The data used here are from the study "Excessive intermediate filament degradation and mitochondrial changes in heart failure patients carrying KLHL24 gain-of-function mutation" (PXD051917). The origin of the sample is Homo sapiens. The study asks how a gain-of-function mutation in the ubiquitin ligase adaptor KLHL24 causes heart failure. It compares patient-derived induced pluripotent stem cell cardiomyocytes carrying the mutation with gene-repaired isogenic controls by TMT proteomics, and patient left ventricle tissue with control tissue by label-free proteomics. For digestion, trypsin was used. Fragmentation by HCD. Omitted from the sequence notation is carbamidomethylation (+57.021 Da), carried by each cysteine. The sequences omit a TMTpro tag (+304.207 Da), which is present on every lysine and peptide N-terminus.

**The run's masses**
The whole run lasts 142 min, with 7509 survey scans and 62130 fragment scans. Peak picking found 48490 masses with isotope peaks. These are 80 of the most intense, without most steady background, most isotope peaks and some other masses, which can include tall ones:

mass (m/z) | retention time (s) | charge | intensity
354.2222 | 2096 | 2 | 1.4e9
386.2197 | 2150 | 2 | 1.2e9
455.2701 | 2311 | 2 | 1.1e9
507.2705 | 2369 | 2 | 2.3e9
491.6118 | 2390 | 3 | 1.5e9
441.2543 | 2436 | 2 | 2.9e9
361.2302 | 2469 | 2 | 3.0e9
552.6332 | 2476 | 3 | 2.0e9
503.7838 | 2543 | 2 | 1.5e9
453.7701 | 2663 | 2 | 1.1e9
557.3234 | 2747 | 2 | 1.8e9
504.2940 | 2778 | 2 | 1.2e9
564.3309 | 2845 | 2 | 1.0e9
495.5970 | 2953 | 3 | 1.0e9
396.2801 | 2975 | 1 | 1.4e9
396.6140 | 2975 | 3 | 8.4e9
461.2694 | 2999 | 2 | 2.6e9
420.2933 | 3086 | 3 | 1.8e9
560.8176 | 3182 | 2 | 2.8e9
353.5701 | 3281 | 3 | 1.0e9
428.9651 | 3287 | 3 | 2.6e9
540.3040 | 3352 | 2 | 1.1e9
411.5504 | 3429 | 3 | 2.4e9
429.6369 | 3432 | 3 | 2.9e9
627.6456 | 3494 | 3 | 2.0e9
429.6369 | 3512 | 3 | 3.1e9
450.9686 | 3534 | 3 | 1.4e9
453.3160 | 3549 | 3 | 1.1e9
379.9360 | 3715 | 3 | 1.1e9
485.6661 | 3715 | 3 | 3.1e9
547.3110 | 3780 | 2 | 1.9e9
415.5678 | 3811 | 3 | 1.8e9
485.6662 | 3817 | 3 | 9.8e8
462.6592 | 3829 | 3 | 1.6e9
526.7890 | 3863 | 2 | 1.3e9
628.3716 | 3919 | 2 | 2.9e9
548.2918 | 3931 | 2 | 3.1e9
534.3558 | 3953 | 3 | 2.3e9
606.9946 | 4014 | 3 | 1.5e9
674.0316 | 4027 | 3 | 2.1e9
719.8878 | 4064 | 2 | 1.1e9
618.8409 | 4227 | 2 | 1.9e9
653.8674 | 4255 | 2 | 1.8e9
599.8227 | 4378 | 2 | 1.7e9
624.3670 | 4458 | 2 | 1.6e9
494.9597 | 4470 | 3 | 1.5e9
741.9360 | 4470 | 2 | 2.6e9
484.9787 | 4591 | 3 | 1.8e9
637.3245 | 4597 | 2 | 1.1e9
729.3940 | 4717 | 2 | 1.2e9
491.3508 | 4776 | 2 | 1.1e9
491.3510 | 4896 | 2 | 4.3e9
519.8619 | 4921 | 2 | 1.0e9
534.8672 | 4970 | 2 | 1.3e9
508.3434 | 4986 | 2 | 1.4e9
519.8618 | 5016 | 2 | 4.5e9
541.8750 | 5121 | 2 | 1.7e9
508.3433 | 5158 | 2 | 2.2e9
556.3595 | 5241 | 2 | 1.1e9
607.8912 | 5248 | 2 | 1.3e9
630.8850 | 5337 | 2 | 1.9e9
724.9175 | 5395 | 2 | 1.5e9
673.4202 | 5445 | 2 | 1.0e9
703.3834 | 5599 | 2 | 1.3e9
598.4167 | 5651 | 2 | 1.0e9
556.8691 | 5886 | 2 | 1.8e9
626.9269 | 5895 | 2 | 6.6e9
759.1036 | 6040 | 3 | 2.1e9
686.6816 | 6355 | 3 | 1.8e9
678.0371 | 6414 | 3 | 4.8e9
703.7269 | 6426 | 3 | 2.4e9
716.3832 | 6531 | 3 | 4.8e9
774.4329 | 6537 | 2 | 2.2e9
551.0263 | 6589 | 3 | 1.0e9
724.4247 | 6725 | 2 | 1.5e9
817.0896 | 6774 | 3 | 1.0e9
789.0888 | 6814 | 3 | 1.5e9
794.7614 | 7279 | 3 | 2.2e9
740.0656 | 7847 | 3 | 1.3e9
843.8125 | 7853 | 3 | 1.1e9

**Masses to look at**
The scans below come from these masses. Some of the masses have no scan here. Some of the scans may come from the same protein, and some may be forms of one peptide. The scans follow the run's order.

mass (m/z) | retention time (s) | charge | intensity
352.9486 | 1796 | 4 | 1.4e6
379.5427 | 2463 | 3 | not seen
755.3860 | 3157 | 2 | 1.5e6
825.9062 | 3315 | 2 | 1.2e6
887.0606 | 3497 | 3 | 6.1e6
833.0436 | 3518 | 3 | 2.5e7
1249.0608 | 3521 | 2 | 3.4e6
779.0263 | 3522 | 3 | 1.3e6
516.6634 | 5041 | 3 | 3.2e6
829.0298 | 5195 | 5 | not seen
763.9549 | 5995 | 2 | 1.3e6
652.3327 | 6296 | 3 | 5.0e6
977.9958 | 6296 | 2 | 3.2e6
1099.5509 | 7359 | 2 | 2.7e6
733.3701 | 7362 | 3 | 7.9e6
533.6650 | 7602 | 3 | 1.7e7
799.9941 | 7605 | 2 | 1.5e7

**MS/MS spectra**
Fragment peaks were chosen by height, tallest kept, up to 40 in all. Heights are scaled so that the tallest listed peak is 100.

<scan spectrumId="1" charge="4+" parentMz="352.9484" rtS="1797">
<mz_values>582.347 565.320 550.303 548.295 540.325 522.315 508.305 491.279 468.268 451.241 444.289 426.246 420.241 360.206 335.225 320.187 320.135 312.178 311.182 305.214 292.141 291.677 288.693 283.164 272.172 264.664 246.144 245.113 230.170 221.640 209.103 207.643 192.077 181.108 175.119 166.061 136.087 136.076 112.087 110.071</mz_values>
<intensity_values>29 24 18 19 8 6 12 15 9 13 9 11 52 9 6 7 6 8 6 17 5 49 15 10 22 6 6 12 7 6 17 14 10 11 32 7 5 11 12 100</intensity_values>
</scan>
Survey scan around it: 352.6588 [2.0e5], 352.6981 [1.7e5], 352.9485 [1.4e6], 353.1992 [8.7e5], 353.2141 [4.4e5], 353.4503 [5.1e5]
Peptide candidates:
#1 DAQAHPGRPR (almost certain)
Protein: Lysosomal alpha-glucosidase (GAA, P10253)
Peak identities: y1 at 175.12; y2 at 272.17; y5 at 582.35; y5 2+ at 291.68; y6 2+ at 360.21; b1 at 420.24; b2 at 491.28; y4-NH3 at 468.27; y5-NH3 at 565.32; y5-NH3 2+ at 283.16; y8-NH3 2+ at 451.24; internal AH-CO at 181.11; internal AH at 209.10; internal HPG at 292.14; internal PGR at 311.18; imm. H at 110.07; imm. R-NH3 at 112.09; tag ion at 305.21

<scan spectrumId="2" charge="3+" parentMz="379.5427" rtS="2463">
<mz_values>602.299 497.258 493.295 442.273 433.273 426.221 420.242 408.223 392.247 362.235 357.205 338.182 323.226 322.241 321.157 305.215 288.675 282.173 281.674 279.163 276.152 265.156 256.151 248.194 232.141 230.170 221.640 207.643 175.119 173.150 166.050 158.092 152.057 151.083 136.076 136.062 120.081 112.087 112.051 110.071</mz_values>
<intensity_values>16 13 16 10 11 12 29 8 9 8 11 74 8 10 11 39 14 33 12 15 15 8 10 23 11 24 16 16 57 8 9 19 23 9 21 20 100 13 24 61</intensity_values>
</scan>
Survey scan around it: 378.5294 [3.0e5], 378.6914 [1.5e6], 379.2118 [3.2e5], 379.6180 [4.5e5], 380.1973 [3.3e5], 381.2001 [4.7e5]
Peptide candidates:
#1 STFAGHGR (almost certain)
Protein: Lysosomal alpha-glucosidase (GAA, P10253)
Peak identities: y1 at 175.12; y2 at 232.14; y4 at 426.22; y5 at 497.26; b1 at 392.25; b2 at 493.30; y1-NH3 at 158.09; imm. H at 110.07; imm. R-NH3 at 112.09; imm. F at 120.08; tag ion at 305.22

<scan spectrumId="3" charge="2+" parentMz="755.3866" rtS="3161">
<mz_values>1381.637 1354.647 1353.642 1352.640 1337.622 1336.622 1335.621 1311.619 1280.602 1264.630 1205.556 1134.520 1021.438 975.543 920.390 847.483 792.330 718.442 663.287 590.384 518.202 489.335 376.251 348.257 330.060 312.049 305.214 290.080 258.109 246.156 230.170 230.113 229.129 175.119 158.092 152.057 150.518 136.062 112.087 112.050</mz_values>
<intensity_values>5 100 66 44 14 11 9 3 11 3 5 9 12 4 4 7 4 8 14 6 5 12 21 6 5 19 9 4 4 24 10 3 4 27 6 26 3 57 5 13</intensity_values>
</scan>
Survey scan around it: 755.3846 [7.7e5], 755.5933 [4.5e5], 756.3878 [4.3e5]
Peptide candidates:
#1 AITQEQCEAR (almost certain)
Protein: Lysosomal alpha-glucosidase (GAA, P10253)
Peak identities: y1 at 175.12; y2 at 246.16; y5 at 663.29; y6 at 792.33; y7 at 920.39; y8 at 1021.44; y9 at 1134.52; b1 at 376.25; b2 at 489.34; b3 at 590.38; b4 at 718.44; b5 at 847.48; b6 at 975.54; y1-NH3 at 158.09; y2-NH3 at 229.13; y4-NH3 at 518.20; a1 at 348.26; imm. R-NH3 at 112.09; tag ion at 305.21

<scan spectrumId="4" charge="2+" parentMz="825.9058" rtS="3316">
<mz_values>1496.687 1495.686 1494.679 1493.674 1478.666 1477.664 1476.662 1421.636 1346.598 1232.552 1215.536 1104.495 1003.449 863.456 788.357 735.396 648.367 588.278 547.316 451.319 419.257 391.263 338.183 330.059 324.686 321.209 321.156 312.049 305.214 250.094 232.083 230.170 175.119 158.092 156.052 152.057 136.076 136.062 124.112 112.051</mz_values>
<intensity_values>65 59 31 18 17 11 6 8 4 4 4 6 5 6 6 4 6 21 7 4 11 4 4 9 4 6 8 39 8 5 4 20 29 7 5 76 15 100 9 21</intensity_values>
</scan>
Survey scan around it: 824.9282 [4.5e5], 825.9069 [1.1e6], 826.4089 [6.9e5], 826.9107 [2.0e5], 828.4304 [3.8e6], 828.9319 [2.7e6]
Peptide candidates:
#1 NQTSQAESYYR (almost certain)
Protein: Nonsense-mediated mRNA decay factor SMG7 (SMG7, Q92540)
Peak identities: y1 at 175.12; y2 at 338.18; y4 at 588.28; y6 at 788.36; y8 at 1003.45; y9 at 1104.50; y10 at 1232.55; b1 at 419.26; b2 at 547.32; b3 at 648.37; b4 at 735.40; b5 at 863.46; y1-NH3 at 158.09; y2-NH3 at 321.16; y10-NH3 at 1215.54; a1 at 391.26; imm. Y at 136.08; tag ion at 305.21

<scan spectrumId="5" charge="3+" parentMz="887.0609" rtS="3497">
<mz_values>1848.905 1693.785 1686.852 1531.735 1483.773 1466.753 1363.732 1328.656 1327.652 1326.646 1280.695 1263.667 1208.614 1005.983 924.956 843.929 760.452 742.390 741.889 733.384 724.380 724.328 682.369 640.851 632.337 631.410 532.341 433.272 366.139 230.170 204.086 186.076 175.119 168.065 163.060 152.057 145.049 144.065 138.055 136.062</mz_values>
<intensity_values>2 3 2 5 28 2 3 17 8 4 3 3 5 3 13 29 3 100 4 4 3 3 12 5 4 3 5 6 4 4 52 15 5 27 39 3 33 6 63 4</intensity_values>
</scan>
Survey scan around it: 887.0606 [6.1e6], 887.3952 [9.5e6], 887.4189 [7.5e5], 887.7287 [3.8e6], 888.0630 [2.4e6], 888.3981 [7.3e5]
Peptide candidates:
#1 QVVEN[+1378.4757]MTR (highly likely)
Protein: Lysosomal alpha-glucosidase (GAA, P10253)
Peak identities: y1 at 175.12; b1 at 433.27; b2 at 532.34; b3 at 631.41; b4 at 760.45; oxonium HexNAc fragment at 138.06; oxonium HexNAc fragment at 144.07; oxonium HexNAc-2H2O at 168.07; oxonium HexNAc-H2O at 186.08; oxonium HexNAc at 204.09; oxonium HexHexNAc at 366.14; Y0 2+ at 640.85; Y1 2+ at 742.39; Y2 2+ at 843.93; Y3 2+ at 924.96; Y4 2+ at 1005.98; Y0 at 1280.70; Y1 at 1483.77; Y2 at 1686.85; Y3 at 1848.91

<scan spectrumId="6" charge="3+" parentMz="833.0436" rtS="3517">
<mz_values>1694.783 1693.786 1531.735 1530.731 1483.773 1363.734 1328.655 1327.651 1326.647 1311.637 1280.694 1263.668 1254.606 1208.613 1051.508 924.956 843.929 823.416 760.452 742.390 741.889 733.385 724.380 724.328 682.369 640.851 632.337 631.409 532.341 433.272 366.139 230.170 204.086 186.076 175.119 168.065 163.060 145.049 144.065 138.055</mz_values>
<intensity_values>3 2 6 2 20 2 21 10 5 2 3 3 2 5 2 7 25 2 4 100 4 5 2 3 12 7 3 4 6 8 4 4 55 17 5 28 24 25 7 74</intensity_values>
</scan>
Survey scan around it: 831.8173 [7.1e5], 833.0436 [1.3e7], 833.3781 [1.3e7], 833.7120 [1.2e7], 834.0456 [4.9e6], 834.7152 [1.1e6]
Peptide candidates:
#1 QVVEN[+1216.4229]MTR (highly likely)
Protein: Lysosomal alpha-glucosidase (GAA, P10253)
Peak identities: y1 at 175.12; b1 at 433.27; b2 at 532.34; b3 at 631.41; b4 at 760.45; oxonium HexNAc fragment at 138.06; oxonium HexNAc fragment at 144.07; oxonium HexNAc-2H2O at 168.07; oxonium HexNAc-H2O at 186.08; oxonium HexNAc at 204.09; oxonium HexHexNAc at 366.14; Y0 2+ at 640.85; Y1 2+ at 742.39; Y2 2+ at 843.93; Y3 2+ at 924.96; Y0 at 1280.69; Y1 at 1483.77

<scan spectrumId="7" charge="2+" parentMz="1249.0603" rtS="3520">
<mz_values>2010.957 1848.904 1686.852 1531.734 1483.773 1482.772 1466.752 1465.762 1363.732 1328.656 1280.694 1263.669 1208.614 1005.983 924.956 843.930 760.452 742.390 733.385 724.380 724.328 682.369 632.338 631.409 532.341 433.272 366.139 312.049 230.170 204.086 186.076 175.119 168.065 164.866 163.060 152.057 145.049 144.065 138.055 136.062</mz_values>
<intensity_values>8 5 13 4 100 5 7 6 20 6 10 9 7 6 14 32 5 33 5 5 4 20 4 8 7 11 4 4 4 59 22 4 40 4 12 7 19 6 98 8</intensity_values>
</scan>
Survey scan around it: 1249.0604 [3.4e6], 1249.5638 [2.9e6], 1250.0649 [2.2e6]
Peptide candidates:
#1 QVVEN[+1216.4229]MTR (highly likely)
Protein: Lysosomal alpha-glucosidase (GAA, P10253)
Peak identities: y1 at 175.12; b1 at 433.27; b2 at 532.34; b3 at 631.41; b4 at 760.45; oxonium HexNAc fragment at 138.06; oxonium HexNAc fragment at 144.07; oxonium HexNAc-2H2O at 168.07; oxonium HexNAc-H2O at 186.08; oxonium HexNAc at 204.09; oxonium HexHexNAc at 366.14; Y1 2+ at 742.39; Y2 2+ at 843.93; Y3 2+ at 924.96; Y4 2+ at 1005.98; Y0 at 1280.69; Y1 at 1483.77; Y2 at 1686.85; Y3 at 1848.90; Y4 at 2010.96

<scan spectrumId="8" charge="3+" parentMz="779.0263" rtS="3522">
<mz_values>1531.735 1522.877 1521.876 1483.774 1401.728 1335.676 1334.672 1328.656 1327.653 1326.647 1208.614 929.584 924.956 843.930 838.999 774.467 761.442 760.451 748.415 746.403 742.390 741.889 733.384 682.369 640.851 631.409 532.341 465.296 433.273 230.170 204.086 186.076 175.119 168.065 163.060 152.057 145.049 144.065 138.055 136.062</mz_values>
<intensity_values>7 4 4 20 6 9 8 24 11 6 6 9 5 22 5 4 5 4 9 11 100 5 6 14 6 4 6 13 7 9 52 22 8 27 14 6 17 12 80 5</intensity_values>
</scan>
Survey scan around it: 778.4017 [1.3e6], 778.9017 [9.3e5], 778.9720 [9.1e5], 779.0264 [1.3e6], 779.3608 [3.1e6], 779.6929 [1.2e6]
Peptide candidates:
#1 QVVEN[+1054.3700]MTR (highly likely)
Protein: Lysosomal alpha-glucosidase (GAA, P10253)
Peak identities: y1 at 175.12; b1 at 433.27; b2 at 532.34; b3 at 631.41; b4 at 760.45; oxonium HexNAc fragment at 138.06; oxonium HexNAc fragment at 144.07; oxonium HexNAc-2H2O at 168.07; oxonium HexNAc-H2O at 186.08; oxonium HexNAc at 204.09; Y0 2+ at 640.85; Y1 2+ at 742.39; Y2 2+ at 843.93; Y3 2+ at 924.96; Y1 at 1483.77

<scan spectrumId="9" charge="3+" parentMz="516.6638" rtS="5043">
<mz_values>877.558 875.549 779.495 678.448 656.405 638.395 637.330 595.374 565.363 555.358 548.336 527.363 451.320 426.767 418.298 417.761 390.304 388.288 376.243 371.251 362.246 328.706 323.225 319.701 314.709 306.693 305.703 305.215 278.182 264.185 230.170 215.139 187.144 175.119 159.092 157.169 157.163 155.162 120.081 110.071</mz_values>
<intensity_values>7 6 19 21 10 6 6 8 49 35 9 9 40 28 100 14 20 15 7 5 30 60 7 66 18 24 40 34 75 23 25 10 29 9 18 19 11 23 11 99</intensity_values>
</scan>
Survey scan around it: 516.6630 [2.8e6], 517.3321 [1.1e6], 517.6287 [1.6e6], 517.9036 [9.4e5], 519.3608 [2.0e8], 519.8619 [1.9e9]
Peptide candidates:
#1 LHTLTLNK (almost certain)
Protein: Leucine-rich melanocyte differentiation-associated protein (LRMDA, Q9H2I8)
Peak identities: y1 at 451.32; y2 at 565.36; y3 at 678.45; y4 at 779.50; b1 at 418.30; b2 at 555.36; b2 2+ at 278.18; b3 at 656.41; b3 2+ at 328.71; y2-NH3 at 548.34; y5-NH3 at 875.55; b3-H2O at 638.40; b3-H2O 2+ at 319.70; b4-H2O 2+ at 376.24; b5-H2O 2+ at 426.77; a1 at 390.30; a2 at 527.36; internal TL-CO at 187.14; internal TL at 215.14; imm. H at 110.07; tag ion at 305.22

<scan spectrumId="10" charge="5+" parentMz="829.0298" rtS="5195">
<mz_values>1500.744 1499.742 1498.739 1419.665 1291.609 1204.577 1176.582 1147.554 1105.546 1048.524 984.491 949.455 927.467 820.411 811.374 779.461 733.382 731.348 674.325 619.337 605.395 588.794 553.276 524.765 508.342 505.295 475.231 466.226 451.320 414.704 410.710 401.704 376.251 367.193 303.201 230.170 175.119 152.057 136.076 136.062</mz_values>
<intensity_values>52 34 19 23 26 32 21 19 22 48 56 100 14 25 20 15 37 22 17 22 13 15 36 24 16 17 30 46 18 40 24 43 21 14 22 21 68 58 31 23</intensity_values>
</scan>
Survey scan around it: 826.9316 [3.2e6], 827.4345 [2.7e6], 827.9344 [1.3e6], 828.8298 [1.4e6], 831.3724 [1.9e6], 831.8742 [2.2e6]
Peptide candidates:
#1 AEAAAAAMATPARPGEAEDAAERPLQDEPAAAAGPGK isolated at M+3 (about even)
Protein: Zinc finger CCHC domain-containing protein 3 (ZCCHC3, Q9NUD5), if the peptide is right
Peak identities: y1 at 451.32; y2 at 508.34; y3 at 605.40; y3 2+ at 303.20; b1 at 376.25; b2 at 505.30; b21-H2O 2+ at 1105.55

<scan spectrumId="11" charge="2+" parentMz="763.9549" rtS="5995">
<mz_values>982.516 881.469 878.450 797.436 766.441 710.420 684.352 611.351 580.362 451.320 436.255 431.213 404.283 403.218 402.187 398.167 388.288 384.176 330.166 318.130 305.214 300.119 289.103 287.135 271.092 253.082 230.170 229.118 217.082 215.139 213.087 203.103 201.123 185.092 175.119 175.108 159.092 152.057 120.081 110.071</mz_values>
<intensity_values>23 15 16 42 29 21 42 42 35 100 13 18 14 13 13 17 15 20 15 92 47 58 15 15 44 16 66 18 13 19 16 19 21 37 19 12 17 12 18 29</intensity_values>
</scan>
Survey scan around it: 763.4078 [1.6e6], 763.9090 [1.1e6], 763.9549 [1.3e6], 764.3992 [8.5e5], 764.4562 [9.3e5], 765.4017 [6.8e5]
Peptide candidates:
#1 MGWAQVVK (highly likely)
Protein: Zinc finger CCHC domain-containing protein 3 (ZCCHC3, Q9NUD5)
Peak identities: y1 at 451.32; b1 at 436.26; b5 at 878.45; imm. W at 159.09; tag ion at 305.21

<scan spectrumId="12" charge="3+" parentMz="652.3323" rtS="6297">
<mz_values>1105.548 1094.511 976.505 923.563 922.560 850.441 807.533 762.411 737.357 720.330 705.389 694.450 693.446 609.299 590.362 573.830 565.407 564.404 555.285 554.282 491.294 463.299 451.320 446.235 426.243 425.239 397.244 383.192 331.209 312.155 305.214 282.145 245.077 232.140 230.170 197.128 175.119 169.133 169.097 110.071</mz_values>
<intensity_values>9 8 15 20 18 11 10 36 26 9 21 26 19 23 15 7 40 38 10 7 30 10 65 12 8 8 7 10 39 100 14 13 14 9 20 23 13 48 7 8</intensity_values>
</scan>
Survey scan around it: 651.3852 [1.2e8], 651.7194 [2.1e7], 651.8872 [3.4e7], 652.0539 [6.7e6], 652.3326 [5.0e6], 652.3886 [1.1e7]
Peptide candidates:
#1 WVDGVDEIQYDVGR (almost certain)
Protein: Syntaxin-16 (STX16, O14662)
Peak identities: y1 at 175.12; y2 at 232.14; y3 at 331.21; y4 at 446.24; y5 at 609.30; y6 at 737.36; y7 at 850.44; y9 at 1094.51; b1 at 491.29; b2 at 590.36; b3 at 705.39; b4 at 762.41; b6 at 976.51; b7 at 1105.55; y6-NH3 at 720.33; a1 at 463.30; tag ion at 305.21

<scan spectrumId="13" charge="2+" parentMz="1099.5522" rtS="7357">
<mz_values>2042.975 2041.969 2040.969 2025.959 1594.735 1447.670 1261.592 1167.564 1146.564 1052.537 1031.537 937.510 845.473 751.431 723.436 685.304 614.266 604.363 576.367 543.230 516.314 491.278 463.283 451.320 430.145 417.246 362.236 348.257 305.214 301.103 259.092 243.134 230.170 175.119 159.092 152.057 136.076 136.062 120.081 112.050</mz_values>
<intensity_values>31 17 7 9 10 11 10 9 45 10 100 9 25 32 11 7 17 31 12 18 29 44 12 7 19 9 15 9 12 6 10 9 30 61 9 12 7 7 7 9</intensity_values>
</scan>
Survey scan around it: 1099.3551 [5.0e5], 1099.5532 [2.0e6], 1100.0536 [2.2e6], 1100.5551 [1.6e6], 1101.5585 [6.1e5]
Peptide candidates:
#1 GELFWDDGESLEVLER (almost certain)
Protein: Lysosomal alpha-glucosidase (GAA, P10253)
Peak identities: y1 at 175.12; y3 at 417.25; y4 at 516.31; y7 at 845.47; y9 at 1031.54; y10 at 1146.56; y11 at 1261.59; y12 at 1447.67; y13 at 1594.74; b1 at 362.24; b2 at 491.28; b3 at 604.36; b4 at 751.43; b5 at 937.51; b6 at 1052.54; b7 at 1167.56; a2 at 463.28; a3 at 576.37; a4 at 723.44; internal EL at 243.13; imm. F at 120.08; imm. W at 159.09; tag ion at 305.21

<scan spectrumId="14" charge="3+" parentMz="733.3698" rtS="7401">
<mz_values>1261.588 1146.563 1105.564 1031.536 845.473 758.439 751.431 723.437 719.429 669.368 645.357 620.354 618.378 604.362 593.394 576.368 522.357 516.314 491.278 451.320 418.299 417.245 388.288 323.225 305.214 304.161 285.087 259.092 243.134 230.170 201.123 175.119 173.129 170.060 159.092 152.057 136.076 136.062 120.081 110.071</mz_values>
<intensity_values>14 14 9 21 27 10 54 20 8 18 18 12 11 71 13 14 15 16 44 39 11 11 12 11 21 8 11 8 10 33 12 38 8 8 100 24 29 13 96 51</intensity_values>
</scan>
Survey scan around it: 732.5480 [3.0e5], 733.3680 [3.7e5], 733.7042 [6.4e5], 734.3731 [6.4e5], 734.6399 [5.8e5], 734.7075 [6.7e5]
Same neutral mass as scan 13, at another charge. Recurring here: scan 13's b4, y1, y3, y4, y7, y9, y10 and y11.
Peptide candidates:
#1 GELFWDDGESLEVLER (almost certain)
Protein: Lysosomal alpha-glucosidase (GAA, P10253)
Peak identities: y1 at 175.12; y2 at 304.16; y3 at 417.25; y4 at 516.31; y5 at 645.36; y6 at 758.44; y7 at 845.47; y9 at 1031.54; y10 at 1146.56; y11 at 1261.59; b2 at 491.28; b3 at 604.36; b4 at 751.43; a3 at 576.37; a4 at 723.44; internal SL-CO at 173.13; internal SL at 201.12; internal EL at 243.13; imm. F at 120.08; imm. W at 159.09; tag ion at 305.21

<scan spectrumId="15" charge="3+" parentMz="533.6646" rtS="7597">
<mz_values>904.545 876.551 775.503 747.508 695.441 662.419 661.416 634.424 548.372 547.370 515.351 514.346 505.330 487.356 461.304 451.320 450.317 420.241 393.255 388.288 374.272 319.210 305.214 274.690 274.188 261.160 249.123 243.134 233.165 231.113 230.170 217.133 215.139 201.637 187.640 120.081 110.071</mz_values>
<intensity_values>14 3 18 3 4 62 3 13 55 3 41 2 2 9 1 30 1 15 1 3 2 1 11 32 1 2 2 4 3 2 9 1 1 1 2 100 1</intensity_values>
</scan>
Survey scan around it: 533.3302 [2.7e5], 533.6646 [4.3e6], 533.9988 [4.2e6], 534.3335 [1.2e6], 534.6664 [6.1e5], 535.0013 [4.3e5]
Peptide candidates:
#1 PLFLEFPK (almost certain)
Protein: Lysosomal alpha-glucosidase (GAA, P10253)
Peak identities: y1 at 451.32; y2 at 548.37; y2 2+ at 274.69; y3 at 695.44; b2 at 515.35; b3 at 662.42; b4 at 775.50; b5 at 904.55; a1 at 374.27; a2 at 487.36; a3 at 634.42; a4 at 747.51; a5 at 876.55; internal LE-CO at 215.14; internal LF-CO at 233.17; internal LE at 243.13; internal LF at 261.16; imm. F at 120.08; tag ion at 305.21

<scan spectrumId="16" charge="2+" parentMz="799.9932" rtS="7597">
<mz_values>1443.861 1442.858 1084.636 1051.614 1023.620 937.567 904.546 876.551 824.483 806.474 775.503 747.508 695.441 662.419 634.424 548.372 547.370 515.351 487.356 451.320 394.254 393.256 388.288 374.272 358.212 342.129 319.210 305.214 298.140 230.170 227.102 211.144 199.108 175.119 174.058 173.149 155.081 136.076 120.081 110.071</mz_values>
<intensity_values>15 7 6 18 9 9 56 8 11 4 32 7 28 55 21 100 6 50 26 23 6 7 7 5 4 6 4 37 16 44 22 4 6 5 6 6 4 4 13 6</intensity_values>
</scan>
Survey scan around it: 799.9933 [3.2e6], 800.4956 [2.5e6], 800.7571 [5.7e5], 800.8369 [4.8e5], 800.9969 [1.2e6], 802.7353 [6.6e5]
Same neutral mass as scan 15, in a different charge state and at about the same time. The peaks in common include that scan's b2, b3, b4, b5, y1, y2 and y3.
Peptide candidates:
#1 PLFLEFPK (almost certain)
Protein: Lysosomal alpha-glucosidase (GAA, P10253)
Peak identities: y1 at 451.32; y2 at 548.37; y3 at 695.44; y4 at 824.48; y5 at 937.57; y6 at 1084.64; b2 at 515.35; b3 at 662.42; b4 at 775.50; b5 at 904.55; b6 at 1051.61; y4-H2O at 806.47; a1 at 374.27; a2 at 487.36; a3 at 634.42; a4 at 747.51; a5 at 876.55; a6 at 1023.62; imm. F at 120.08; tag ion at 305.21

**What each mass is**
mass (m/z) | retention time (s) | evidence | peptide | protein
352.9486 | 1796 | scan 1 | DAQAHPGRPR | GAA
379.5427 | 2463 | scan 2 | STFAGHGR | GAA
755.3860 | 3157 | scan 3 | AITQEQCEAR | GAA
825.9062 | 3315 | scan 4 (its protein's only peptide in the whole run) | NQTSQAESYYR | SMG7 (rests on one peptide)
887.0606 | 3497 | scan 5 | QVVEN[+1378.4757]MTR | GAA
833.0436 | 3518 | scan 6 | QVVEN[+1216.4229]MTR | GAA
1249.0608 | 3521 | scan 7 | QVVEN[+1216.4229]MTR | GAA
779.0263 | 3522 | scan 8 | QVVEN[+1054.3700]MTR | GAA
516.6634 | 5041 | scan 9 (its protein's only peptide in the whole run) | LHTLTLNK | LRMDA (rests on one peptide)
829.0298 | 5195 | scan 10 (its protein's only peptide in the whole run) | AEAAAAAMATPARPGEAEDAAERPLQDEPAAAAGPGK isolated at M+3 (uncertain) | ZCCHC3, if the peptide is right (rests on one peptide)
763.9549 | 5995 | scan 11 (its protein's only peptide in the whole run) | MGWAQVVK | ZCCHC3 (rests on one peptide)
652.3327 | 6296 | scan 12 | WVDGVDEIQYDVGR | STX16
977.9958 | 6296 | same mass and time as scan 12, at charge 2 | WVDGVDEIQYDVGR | STX16
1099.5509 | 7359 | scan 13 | GELFWDDGESLEVLER | GAA
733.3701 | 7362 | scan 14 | GELFWDDGESLEVLER | GAA
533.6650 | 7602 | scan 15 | PLFLEFPK | GAA
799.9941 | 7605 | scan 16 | PLFLEFPK | GAA

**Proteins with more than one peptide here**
- Scans 1, 2, 3, 5, 6, 7, 8, 13, 14, 15 and 16: 6 peptides of Lysosomal alpha-glucosidase (GAA, P10253). These scans cover residues 67-76, 97-106, 386-393, 601-608, 726-733 and 855-870 of its 952 residues.